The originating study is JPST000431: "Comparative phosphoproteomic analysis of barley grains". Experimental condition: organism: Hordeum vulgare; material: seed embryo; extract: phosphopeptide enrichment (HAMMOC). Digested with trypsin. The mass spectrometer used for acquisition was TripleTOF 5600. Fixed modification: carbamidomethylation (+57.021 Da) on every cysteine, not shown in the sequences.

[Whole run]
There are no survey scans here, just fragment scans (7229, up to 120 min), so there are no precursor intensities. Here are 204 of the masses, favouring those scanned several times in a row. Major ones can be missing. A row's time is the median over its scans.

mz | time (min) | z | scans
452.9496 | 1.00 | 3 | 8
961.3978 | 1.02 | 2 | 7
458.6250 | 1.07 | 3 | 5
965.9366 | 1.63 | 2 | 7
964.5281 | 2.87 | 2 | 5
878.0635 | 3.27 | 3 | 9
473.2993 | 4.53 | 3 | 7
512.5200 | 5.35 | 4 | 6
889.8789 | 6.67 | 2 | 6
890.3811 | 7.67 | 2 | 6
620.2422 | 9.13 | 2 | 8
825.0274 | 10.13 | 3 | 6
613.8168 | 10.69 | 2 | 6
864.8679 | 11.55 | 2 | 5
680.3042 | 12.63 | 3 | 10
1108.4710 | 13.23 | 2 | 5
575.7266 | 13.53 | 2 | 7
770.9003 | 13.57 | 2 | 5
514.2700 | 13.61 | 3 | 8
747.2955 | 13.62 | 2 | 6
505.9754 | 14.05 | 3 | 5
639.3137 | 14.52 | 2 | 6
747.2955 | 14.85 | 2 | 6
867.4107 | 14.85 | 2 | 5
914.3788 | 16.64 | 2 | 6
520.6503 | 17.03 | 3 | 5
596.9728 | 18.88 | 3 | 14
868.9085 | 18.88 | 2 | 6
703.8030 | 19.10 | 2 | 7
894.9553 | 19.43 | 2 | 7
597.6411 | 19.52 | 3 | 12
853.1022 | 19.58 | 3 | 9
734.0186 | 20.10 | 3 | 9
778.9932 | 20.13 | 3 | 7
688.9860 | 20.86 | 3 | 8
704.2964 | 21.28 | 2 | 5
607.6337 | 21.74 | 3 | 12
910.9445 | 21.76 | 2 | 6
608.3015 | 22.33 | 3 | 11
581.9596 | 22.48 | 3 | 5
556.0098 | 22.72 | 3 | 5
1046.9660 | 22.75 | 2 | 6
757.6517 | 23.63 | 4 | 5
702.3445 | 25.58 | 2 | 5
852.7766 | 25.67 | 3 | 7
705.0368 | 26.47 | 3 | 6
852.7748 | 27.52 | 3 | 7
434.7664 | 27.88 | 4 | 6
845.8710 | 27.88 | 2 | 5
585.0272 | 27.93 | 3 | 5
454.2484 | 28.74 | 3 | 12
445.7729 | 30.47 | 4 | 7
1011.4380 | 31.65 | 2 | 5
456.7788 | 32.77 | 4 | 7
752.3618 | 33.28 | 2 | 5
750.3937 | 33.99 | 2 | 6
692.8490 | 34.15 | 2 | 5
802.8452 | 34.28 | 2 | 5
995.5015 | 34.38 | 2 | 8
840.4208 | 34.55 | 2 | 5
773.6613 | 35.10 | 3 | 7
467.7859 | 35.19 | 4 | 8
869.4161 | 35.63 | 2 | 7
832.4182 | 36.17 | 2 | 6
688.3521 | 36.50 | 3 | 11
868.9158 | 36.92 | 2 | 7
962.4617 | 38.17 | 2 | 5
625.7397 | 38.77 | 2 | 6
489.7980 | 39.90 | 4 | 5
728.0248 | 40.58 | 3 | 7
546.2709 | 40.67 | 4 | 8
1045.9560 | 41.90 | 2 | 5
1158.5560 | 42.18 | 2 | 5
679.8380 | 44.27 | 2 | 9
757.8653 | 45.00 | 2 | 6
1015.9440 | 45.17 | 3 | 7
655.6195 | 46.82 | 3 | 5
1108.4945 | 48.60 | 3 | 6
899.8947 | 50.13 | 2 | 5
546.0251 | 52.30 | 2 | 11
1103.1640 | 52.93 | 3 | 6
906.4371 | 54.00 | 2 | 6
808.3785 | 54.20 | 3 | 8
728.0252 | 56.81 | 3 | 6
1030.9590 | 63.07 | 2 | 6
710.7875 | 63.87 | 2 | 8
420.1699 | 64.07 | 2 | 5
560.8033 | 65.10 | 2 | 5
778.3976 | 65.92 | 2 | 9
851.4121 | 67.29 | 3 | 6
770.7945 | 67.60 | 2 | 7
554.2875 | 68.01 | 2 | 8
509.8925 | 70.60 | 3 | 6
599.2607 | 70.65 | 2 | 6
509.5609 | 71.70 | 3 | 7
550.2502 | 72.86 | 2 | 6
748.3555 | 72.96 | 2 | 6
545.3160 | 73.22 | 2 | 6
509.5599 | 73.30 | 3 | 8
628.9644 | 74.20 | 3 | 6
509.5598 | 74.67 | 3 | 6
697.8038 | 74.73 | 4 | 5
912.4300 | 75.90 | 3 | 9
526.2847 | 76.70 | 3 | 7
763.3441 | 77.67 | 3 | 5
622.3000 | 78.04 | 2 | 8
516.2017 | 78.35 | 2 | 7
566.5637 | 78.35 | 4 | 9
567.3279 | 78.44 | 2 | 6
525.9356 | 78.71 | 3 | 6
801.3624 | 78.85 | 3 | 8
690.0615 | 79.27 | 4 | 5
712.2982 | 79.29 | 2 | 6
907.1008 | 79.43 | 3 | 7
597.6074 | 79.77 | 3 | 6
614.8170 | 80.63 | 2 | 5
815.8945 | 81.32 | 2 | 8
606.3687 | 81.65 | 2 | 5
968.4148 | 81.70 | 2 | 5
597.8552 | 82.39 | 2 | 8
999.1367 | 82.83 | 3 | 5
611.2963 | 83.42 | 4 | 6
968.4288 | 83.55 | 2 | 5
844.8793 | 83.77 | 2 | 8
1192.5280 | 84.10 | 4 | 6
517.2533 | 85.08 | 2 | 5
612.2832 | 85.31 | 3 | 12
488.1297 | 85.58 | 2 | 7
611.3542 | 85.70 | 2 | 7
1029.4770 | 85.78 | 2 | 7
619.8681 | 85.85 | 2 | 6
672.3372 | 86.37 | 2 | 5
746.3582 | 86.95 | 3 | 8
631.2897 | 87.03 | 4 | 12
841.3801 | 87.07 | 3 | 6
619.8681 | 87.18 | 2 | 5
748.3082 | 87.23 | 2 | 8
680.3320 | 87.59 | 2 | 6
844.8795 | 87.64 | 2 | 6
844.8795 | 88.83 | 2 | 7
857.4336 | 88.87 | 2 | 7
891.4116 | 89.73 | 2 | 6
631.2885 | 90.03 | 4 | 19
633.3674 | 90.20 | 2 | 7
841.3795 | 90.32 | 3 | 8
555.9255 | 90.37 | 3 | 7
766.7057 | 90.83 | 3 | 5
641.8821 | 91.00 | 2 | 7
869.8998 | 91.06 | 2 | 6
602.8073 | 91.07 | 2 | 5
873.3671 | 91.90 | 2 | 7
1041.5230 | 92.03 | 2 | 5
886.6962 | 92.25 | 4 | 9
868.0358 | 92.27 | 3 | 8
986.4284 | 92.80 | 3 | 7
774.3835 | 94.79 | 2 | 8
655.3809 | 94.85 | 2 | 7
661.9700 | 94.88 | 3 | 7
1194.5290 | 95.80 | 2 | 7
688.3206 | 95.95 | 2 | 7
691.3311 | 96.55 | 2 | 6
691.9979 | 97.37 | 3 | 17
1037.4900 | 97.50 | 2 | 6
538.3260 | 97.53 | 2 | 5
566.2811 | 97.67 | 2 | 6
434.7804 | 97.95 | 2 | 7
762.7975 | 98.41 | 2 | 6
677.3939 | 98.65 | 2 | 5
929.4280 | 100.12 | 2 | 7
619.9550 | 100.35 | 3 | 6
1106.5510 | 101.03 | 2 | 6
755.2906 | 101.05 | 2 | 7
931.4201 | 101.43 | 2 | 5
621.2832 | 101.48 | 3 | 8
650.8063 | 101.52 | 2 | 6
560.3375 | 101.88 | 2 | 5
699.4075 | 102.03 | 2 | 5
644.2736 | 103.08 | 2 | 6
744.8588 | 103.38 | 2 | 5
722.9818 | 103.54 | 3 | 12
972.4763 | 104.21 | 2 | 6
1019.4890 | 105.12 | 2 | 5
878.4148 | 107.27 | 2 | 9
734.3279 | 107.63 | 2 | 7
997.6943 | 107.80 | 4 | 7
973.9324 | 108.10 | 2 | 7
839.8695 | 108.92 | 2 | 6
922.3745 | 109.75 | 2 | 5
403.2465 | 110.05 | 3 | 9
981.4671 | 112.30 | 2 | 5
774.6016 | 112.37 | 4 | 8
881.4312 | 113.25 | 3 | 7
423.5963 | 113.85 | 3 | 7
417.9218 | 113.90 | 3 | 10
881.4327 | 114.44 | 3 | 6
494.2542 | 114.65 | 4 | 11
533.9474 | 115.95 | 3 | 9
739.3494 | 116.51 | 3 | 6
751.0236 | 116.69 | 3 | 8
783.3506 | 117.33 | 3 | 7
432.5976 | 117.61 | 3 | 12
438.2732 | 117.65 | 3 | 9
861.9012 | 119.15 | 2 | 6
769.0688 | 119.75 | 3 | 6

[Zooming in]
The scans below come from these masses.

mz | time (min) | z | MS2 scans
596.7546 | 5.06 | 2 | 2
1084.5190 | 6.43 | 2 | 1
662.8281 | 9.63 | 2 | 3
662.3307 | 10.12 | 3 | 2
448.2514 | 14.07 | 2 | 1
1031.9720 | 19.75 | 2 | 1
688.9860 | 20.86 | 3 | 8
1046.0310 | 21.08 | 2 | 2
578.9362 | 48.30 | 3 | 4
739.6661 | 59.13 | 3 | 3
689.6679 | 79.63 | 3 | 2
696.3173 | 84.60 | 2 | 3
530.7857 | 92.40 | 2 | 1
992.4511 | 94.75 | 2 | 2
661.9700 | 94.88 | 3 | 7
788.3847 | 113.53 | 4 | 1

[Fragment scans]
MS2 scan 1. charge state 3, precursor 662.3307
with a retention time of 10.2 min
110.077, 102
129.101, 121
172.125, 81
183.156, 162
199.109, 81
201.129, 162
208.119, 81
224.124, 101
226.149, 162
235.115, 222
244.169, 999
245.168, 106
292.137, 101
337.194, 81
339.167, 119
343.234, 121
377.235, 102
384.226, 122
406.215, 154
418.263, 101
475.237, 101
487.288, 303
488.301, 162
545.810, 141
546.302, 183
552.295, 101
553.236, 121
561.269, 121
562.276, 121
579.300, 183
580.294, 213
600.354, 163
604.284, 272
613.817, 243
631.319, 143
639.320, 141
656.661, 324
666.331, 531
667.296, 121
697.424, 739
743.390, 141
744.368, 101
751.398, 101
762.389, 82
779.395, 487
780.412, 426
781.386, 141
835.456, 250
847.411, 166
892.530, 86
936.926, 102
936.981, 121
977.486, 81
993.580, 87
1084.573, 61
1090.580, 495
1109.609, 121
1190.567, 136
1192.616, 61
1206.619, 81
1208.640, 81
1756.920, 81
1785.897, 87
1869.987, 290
Assignments:
ion	m/z
y2	244.17
y3	343.23
y5	487.29
y7	697.42
b7	666.33
b8	779.40
b10	977.49
y1-H2O	129.10
y8-NH3	847.41
b13-H3PO4	1190.57
p-NH3+++	656.66
Suggested sequence: LSSSPHGIPTGSS[Phospho]PIGSVPK
Confidence: 45%
Other possibilities: LSSSPHGIPTGS[Phospho]SPIGSVPK (prob. 30%); LSSSPHGIPT[Phospho]GSSPIGSVPK (prob. 15%)
The peaks do not settle the modification site.

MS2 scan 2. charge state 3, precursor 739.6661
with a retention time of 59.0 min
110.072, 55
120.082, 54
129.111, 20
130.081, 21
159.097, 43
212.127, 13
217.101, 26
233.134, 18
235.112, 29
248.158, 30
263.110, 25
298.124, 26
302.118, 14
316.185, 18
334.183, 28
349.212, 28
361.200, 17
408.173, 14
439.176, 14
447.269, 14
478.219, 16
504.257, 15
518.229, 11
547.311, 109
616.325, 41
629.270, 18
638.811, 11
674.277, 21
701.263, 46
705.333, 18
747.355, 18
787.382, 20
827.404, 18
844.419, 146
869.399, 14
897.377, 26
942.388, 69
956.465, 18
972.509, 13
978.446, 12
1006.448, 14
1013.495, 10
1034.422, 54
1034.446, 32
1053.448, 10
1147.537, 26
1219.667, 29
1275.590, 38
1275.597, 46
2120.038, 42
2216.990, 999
Assignments:
ion	m/z
y2	248.16
y3	349.21
y5	547.31
y8	942.39
y14++	827.40
b5	701.26
b7	897.38
b8	1034.45
b9	1147.54
b10	1275.59
y6-H3PO4	616.33
y8-H3PO4	844.42
y9-NH3	1053.45
a2	235.11
a8	1006.45
p	2216.99
int. PVHL	447.27
imm H	110.07
imm F	120.08
Suggested sequence: FDWDHPVHLQPMS[Phospho]PTTTK
Confidence: 99%

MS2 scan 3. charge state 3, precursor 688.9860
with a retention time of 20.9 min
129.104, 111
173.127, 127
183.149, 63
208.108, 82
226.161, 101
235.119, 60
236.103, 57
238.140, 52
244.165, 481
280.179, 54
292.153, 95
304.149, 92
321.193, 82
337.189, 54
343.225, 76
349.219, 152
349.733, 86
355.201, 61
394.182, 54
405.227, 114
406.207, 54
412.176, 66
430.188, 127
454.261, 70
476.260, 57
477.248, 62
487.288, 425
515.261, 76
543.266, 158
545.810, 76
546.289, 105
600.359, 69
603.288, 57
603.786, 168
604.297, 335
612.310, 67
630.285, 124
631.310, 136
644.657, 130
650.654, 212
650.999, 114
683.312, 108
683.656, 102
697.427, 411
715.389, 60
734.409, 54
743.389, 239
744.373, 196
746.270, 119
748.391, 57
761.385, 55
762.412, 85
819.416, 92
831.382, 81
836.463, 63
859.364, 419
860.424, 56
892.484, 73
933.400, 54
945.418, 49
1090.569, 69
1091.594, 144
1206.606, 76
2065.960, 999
Assignments:
ion	m/z
y2	244.17
y5	487.29
y7	697.43
y7++	349.22
y12++	603.79
b8	859.36
b8++	430.19
b8-H3PO4	761.39
a2	173.13
p-NH3+++	683.31
Suggested sequence: LSSS[Phospho]PHGIPTGSS[Phospho]PIGSVPK
Confidence: 15%
Other possibilities: LSSS[Phospho]PHGIPTGS[Phospho]SPIGSVPK (prob. 10%); LSSS[Phospho]PHGIPT[Phospho]GSSPIGSVPK (prob. 10%)
The peaks do not settle the modification site.

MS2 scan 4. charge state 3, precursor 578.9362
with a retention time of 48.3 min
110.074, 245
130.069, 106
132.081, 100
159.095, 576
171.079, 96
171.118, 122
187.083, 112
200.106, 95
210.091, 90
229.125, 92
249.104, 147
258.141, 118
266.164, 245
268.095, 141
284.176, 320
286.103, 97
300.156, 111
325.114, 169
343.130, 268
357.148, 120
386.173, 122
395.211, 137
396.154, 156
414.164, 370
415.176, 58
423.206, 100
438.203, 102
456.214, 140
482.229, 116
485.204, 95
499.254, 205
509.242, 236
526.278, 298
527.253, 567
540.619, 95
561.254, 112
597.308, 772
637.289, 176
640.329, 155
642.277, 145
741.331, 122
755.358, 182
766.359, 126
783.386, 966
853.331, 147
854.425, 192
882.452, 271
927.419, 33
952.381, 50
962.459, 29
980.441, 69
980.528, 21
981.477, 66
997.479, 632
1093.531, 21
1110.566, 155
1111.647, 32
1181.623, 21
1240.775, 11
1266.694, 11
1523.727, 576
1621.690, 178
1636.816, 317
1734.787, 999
Assignments:
ion	m/z
y2	284.18
y4	526.28
y5	597.31
y6	783.39
y7	882.45
y8	997.48
y8++	499.25
y9	1110.57
y10	1181.62
y14	1621.69
b3	258.14
b8	853.33
y3-NH3	395.21
y4-NH3	509.24
y6-NH3	766.36
y8-NH3	980.44
y9-NH3	1093.53
y14-H3PO4	1523.73
b5-H3PO4	456.21
b6-H3PO4	527.25
b7-H3PO4	640.33
b8-H3PO4	755.36
b9-H3PO4	854.43
p	1734.79
int. DAI	300.16
Suggested sequence: IGST[Phospho]DAIDVWANQHK
Confidence: 60%
Other possibilities: IGS[Phospho]TDAIDVWANQHK (prob. 30%)
The peaks do not settle the modification site.

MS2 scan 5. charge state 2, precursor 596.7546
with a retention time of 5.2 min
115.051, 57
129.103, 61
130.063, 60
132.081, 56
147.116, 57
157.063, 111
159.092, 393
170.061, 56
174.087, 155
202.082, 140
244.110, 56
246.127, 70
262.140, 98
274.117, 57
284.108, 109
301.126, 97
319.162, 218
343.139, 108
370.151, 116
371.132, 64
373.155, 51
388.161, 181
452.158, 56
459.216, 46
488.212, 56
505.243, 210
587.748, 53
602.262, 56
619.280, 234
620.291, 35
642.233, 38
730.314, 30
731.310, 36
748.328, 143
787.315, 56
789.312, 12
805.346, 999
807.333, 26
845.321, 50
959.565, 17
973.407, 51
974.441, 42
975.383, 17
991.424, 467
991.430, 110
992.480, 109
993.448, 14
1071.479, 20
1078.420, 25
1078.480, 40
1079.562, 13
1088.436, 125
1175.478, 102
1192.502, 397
Assignments:
ion	m/z
y2	262.14
y3	319.16
y4	505.24
y5	619.28
y6	748.33
y7	805.35
y8	991.42
b2	202.08
b3	388.16
y1-H2O	129.10
y4-NH3	488.21
y5-NH3	602.26
y6-H2O	730.31
y6-NH3	731.31
y8-H2O	973.41
b3-H2O	370.15
b3-NH3	371.13
a2	174.09
p-H2O++	587.75
p	1192.50
int. WG	244.11
int. SW	274.12
imm W	159.09
Suggested sequence: NSWGENWGDK
Confidence: 99%

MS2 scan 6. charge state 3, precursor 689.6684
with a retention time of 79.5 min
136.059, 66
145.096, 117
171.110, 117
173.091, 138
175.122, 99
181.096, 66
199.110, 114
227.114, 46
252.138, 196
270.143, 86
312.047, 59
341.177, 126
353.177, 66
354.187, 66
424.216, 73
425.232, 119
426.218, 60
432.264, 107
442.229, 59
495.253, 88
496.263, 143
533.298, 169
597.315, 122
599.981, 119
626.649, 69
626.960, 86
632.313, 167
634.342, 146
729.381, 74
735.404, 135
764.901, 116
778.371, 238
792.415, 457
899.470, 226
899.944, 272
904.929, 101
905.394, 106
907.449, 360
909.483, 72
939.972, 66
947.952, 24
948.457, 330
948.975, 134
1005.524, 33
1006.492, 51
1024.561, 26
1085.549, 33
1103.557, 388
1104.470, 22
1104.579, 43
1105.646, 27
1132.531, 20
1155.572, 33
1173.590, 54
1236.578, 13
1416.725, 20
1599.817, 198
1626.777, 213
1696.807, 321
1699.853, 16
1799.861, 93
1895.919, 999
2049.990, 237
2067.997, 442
Assignments:
ion	m/z
y1	175.12
y4	432.26
y5	533.30
y6	634.34
y7	735.40
y8	792.42
y9	907.45
y11	1103.56
y17	1696.81
y19++	947.95
b2	173.09
b3	270.14
b5	442.23
y11-H2O	1085.55
y18-H3PO4	1699.85
b3-H2O	252.14
b4-H2O	353.18
b5-H2O	424.22
b6-H2O	495.25
a2	145.10
Suggested sequence: ATPTAAGARS[Phospho]PVDGTTTGTVR
Confidence: 95%

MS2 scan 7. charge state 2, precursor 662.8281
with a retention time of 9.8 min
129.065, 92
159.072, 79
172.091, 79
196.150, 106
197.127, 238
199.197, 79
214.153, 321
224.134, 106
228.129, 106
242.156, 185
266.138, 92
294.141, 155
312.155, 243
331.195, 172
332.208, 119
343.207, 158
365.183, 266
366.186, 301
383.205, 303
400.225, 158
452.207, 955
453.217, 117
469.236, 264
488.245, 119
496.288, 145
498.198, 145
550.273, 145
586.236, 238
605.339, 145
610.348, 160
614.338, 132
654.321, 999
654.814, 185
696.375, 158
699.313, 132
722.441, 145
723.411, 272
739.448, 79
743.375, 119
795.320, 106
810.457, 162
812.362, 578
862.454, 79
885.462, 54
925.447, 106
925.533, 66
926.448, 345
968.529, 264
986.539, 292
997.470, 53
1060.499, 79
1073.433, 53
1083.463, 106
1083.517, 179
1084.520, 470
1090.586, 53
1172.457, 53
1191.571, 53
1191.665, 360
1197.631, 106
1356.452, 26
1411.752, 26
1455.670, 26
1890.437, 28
Assignments:
ion	m/z
y3	331.20
y4	498.20
y7	812.36
y8	925.45
y10	1083.52
b2	242.16
b4	400.23
b3-NH3	312.16
b5-NH3	496.29
b7-NH3	723.41
a2	214.15
p-NH3++	654.32
Suggested sequence: QISALNISS[Phospho]PSK
Confidence: 75%
Other possibilities: QISALNISSPS[Phospho]K (prob. 10%)
The peaks do not settle the modification site.

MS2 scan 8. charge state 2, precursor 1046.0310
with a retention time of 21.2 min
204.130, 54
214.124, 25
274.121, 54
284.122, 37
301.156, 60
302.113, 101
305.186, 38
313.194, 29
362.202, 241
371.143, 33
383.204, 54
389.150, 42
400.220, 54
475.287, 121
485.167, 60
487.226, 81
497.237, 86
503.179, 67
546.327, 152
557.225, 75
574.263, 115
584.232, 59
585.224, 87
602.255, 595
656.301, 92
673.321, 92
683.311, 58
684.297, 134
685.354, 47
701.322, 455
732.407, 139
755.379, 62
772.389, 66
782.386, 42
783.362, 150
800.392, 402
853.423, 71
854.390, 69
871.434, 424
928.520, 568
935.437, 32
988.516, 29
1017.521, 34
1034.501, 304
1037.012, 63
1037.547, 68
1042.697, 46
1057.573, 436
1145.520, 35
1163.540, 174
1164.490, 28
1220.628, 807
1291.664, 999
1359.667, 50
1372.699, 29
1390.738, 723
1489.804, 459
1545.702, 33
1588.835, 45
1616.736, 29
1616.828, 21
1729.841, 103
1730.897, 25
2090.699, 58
Assignments:
ion	m/z
y3	305.19
y4	362.20
y5	475.29
y6	546.33
y7	732.41
y9	928.52
y10	1057.57
y11	1220.63
y12	1291.66
y13	1390.74
y14	1489.80
y18++	988.52
b2	302.11
b3	389.15
b4	503.18
b5	602.26
b6	701.32
b7	800.39
b8	871.43
b9	1034.50
b10	1163.54
b12	1359.67
b15	1729.84
y13-H2O	1372.70
b5-NH3	585.22
b6-H2O	683.31
b6-NH3	684.30
b7-H2O	782.39
b7-NH3	783.36
b8-H2O	853.42
b8-NH3	854.39
b10-H2O	1145.52
a2	274.12
a5	574.26
p-H2O++	1037.01
int. PVW	383.20
int. SNVV	400.22
int. WSNV	487.23
Suggested sequence: DWSNVVVAYEPVWAIGTGK
Confidence: 99%

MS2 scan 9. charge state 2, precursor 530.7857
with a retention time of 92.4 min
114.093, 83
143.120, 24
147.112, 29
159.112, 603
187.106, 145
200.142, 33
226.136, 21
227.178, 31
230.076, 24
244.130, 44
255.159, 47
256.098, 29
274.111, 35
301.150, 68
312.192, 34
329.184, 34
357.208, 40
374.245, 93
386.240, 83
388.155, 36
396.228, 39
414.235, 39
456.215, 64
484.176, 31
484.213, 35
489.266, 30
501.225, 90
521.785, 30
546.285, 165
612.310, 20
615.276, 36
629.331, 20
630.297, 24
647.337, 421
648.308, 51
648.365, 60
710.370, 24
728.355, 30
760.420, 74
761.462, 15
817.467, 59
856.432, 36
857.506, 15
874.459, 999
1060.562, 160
Assignments:
ion	m/z
y1	147.11
y3	374.25
y4	489.27
y5	546.29
y6	647.34
y7	760.42
y9	874.46
b2	187.11
b3	244.13
b4	301.15
b5	414.24
y3-NH3	357.21
y6-H2O	629.33
b5-H2O	396.23
a2	159.11
a5	386.24
p-H2O++	521.79
p	1060.56
int. DN	230.08
int. GGIT	329.18
Suggested sequence: SVGGITGDNLK
Confidence: 99%

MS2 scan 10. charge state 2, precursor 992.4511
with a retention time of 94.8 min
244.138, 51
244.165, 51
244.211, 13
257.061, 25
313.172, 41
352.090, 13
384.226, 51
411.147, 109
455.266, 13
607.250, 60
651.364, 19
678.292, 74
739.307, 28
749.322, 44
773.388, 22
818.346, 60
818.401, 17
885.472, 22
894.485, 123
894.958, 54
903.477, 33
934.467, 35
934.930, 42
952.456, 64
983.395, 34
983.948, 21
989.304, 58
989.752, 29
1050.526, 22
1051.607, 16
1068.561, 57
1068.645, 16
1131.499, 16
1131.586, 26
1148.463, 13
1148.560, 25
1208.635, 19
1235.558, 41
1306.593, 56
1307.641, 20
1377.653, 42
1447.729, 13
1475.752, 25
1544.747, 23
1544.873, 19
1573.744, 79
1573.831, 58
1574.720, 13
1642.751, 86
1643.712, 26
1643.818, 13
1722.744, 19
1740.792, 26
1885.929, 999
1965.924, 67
Assignments:
ion	m/z
y2	244.17
y7	739.31
y12	1235.56
y13	1306.59
y14	1377.65
y17	1740.79
b2	244.14
b3	411.15
b5	607.25
b6	678.29
b7	749.32
b16	1573.74
y4-H3PO4	384.23
y5-H3PO4	455.27
y11-NH3	1131.50
y13-H3PO4	1208.64
b7-H3PO4	651.36
b8-H2O	818.35
b16-H3PO4	1475.75
b17-H3PO4	1642.75
b17-H2O	1722.74
p-NH3++	983.95
Suggested sequence: SRS[Phospho]PVAASPVVNGEAAS[Phospho]PK
Confidence: 45%
Other possibilities: S[Phospho]RSPVAASPVVNGEAAS[Phospho]PK (prob. 25%); SRS[Phospho]PVAAS[Phospho]PVVNGEAASPK (prob. 15%); S[Phospho]RSPVAAS[Phospho]PVVNGEAASPK (prob. 10%)
The peaks do not settle the modification site.

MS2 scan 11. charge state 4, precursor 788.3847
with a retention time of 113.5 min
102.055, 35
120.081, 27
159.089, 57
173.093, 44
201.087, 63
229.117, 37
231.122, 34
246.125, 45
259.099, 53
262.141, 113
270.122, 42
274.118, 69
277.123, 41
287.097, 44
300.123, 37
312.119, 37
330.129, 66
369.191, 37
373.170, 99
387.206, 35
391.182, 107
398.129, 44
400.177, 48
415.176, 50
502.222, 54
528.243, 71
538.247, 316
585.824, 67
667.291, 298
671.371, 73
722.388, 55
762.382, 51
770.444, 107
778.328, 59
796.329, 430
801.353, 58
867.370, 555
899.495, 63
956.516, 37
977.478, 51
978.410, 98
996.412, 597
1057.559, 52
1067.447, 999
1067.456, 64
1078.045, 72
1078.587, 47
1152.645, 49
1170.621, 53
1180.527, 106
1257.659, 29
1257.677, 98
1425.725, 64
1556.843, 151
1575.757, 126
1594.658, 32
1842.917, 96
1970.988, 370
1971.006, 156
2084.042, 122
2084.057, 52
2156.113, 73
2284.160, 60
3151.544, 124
Assignments:
ion	m/z
y2	262.14
y3	391.18
y4	538.25
y5	667.29
y6	796.33
y7	867.37
y8	996.41
y9	1067.46
y10	1180.53
y14	1594.66
b6	671.37
b7	770.44
b8	899.50
b9	956.52
b10	1057.56
b11	1170.62
b11++	585.82
b12	1257.68
b13++	722.39
b14	1556.84
b17	1842.92
b18	1970.99
b19	2084.06
b20++	1078.05
b21	2284.16
y3-H2O	373.17
y6-H2O	778.33
y8-H2O	978.41
b11-H2O	1152.65
b13-H2O	1425.73
b18-NH3++	977.48
p++	1575.76
int. AE-CO	173.09
int. AE	201.09
int. VE	229.12
int. SW-CO	246.13
int. SW	274.12
int. DGN	287.10
int. EAE-H2O	312.12
int. EAE	330.13
imm E	102.06
imm F	120.08
imm W	159.09
Suggested sequence: KKVEDAVEGTISWLDGNQLAEAEEFEDK
Confidence: 99%

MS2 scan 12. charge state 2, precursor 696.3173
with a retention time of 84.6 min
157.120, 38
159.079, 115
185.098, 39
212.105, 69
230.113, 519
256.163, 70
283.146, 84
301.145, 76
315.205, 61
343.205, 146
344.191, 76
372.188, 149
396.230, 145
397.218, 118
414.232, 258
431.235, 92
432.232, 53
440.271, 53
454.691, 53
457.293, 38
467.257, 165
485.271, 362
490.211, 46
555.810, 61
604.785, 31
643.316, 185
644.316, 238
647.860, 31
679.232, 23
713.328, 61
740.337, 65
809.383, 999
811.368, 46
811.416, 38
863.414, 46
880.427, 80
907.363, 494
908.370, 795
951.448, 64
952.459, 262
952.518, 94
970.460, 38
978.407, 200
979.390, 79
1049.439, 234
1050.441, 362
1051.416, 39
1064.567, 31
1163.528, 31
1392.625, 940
Assignments:
ion	m/z
y3	431.24
y5	643.32
y7	907.36
y8	978.41
y9	1049.44
b2	159.08
b3	230.11
b5	414.23
b6	485.27
y7-H3PO4	809.38
y8-H3PO4	880.43
b3-H2O	212.11
b6-H2O	467.26
b10-H3PO4	863.41
int. AAI	256.16
Suggested sequence: SAAIAAPS[Phospho]PDQQR
Confidence: 99%

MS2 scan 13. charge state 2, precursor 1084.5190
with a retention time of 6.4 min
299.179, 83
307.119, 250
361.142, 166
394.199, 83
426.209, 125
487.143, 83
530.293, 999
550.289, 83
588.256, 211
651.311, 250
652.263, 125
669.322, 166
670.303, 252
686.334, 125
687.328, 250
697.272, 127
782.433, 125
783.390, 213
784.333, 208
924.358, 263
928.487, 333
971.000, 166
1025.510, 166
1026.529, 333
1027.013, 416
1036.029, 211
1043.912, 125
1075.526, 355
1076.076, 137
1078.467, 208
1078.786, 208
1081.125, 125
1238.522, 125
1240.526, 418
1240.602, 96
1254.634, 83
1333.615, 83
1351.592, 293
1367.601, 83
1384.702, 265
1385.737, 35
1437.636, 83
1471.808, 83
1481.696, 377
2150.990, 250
Assignments:
ion	m/z
y5	530.29
y7	784.33
y13	1481.70
b6	588.26
b7	687.33
b13	1384.70
y12-NH3	1351.59
b7-H2O	669.32
b7-NH3	670.30
b8-NH3	783.39
Suggested sequence: LNSGTDVLQSQQISS[Phospho]PAQSK
Confidence: 85%
Other possibilities: LNSGTDVLQSQQIS[Phospho]SPAQSK (prob. 5%)
The peaks do not settle the modification site.

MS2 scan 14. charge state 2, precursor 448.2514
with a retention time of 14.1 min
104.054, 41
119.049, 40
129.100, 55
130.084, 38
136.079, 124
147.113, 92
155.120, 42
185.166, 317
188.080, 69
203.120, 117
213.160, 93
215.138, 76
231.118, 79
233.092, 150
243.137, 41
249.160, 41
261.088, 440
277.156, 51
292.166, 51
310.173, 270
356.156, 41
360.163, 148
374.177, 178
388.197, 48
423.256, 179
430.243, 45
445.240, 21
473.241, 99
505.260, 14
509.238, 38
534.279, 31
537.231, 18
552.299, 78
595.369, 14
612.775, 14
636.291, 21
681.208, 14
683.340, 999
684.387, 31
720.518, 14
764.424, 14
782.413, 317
Assignments:
ion	m/z
y1	147.11
y2	310.17
y3	423.26
y4	552.30
y5	683.34
y6	782.41
b2	213.16
b4	473.24
y1-H2O	129.10
y1-NH3	130.08
y2-H2O	292.17
a2	185.17
int. ME-CO	233.09
int. LY-CO	249.16
int. ME	261.09
int. LY	277.16
imm M	104.05
Suggested sequence: IVMELYK
Confidence: 99%

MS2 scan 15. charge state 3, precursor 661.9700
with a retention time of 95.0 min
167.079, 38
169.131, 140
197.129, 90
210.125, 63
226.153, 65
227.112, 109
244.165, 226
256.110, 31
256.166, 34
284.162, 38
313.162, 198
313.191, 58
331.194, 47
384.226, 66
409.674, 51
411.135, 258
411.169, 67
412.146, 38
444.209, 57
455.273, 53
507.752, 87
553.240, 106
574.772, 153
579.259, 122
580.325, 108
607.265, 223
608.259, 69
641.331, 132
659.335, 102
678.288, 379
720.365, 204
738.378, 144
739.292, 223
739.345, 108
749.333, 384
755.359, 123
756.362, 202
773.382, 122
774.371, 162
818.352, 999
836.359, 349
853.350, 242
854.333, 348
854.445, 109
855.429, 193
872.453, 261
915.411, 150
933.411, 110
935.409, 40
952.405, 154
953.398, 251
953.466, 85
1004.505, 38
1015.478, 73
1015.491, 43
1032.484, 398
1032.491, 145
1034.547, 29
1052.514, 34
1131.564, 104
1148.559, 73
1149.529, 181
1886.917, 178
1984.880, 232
Assignments:
ion	m/z
y2	244.17
y3	411.17
y5	553.24
y7	739.29
y8	853.35
y9	952.41
y11++	574.77
b3	411.14
b5	607.27
b6	678.29
b7	749.33
b8	836.36
b9	933.41
b10	1032.48
b11	1131.56
y2-H2O	226.15
y3-H3PO4	313.19
y4-H3PO4	384.23
y7-H3PO4	641.33
y8-H3PO4	755.36
y9-H3PO4	854.45
b2-NH3	227.11
b3-H3PO4	313.16
b6-H3PO4	580.33
b8-H3PO4	738.38
b8-H2O	818.35
b8-H2O++	409.67
b9-H2O	915.41
b10-NH3	1015.48
b10-H2O++	507.75
int. PV-CO	169.13
int. PV	197.13
int. SPV	284.16
Suggested sequence: SRS[Phospho]PVAASPVVNGEAAS[Phospho]PK
Confidence: 95%

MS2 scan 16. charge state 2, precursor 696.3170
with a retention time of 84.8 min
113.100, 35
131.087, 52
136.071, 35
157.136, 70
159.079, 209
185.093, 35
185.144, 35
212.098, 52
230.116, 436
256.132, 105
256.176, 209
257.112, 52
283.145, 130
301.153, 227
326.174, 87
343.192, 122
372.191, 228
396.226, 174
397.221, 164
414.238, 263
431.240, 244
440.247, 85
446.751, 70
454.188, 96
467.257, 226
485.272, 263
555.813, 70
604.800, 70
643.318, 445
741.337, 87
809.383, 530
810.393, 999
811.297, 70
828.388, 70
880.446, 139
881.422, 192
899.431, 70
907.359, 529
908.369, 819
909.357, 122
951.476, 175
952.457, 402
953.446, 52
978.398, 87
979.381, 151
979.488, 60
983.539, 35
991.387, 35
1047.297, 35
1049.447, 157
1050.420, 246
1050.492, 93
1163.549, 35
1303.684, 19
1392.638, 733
The same precursor as scan 12 and at about the same time. Shared peaks include scan 12's b3, b5, b6, y3, y5, y7, y8 and y9.
Assignments:
ion	m/z
y3	431.24
y5	643.32
y7	907.36
y7++	454.19
y8	978.40
y9	1049.45
b2	159.08
b3	230.12
b4	343.19
b5	414.24
b6	485.27
y7-H3PO4	809.38
y9-H3PO4	951.48
b5-H2O	396.23
b6-H2O	467.26
Suggested sequence: SAAIAAPS[Phospho]PDQQR
Confidence: 99%

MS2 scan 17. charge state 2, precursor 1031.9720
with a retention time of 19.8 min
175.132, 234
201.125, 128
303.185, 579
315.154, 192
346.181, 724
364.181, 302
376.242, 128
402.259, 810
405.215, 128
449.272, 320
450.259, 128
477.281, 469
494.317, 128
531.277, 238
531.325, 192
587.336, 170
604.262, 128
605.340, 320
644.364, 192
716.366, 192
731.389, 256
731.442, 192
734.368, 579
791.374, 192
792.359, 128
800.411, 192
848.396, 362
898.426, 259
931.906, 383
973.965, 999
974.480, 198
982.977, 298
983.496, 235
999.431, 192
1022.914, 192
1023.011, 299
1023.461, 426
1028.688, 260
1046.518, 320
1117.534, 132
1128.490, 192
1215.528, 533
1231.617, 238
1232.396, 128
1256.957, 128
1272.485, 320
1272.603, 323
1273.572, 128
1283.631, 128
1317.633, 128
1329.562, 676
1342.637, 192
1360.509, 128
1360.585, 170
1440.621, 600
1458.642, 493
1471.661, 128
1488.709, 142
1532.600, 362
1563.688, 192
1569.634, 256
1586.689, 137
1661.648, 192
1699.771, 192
Assignments:
ion	m/z
y5	644.36
y8	999.43
y9	1128.49
y10	1215.53
y12	1329.56
y14	1586.69
y15	1699.77
y16++	931.91
b2	201.13
b3	364.18
b5	605.34
b6	734.37
y7-H3PO4	800.41
y10-H3PO4	1117.53
y13-H2O	1440.62
y14-H3PO4	1488.71
y14-NH3	1569.63
b3-H2O	346.18
b6-H2O	716.37
b15-H3PO4	1563.69
p-H3PO4++	982.98
p-NH3++	1023.46
Suggested sequence: VTYIQEGGSETS[Phospho]SLEVQR
Confidence: 70%
Other possibilities: VTYIQEGGSETSS[Phospho]LEVQR (prob. 20%); VTYIQEGGSET[Phospho]SSLEVQR (prob. 10%)
The peaks do not settle the modification site.

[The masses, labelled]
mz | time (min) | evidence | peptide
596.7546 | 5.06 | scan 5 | NSWGENWGDK
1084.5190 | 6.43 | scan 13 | LNSGTDVLQSQQISS[Phospho]PAQSK (site uncertain)
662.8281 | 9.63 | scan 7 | QISALNISS[Phospho]PSK (site uncertain)
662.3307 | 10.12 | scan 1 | LSSSPHGIPTGSS[Phospho]PIGSVPK (site uncertain)
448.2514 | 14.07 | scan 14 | IVMELYK
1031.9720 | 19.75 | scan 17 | VTYIQEGGSETS[Phospho]SLEVQR (site uncertain)
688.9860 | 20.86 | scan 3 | LSSS[Phospho]PHGIPTGSS[Phospho]PIGSVPK (only a guess)
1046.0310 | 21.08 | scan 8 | DWSNVVVAYEPVWAIGTGK
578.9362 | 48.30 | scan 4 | IGST[Phospho]DAIDVWANQHK (site uncertain)
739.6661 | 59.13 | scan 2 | FDWDHPVHLQPMS[Phospho]PTTTK
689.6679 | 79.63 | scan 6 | ATPTAAGARS[Phospho]PVDGTTTGTVR
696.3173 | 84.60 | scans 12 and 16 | SAAIAAPS[Phospho]PDQQR
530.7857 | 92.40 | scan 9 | SVGGITGDNLK
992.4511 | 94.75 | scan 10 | SRS[Phospho]PVAASPVVNGEAAS[Phospho]PK (site uncertain)
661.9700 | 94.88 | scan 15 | SRS[Phospho]PVAASPVVNGEAAS[Phospho]PK
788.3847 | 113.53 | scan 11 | KKVEDAVEGTISWLDGNQLAEAEEFEDK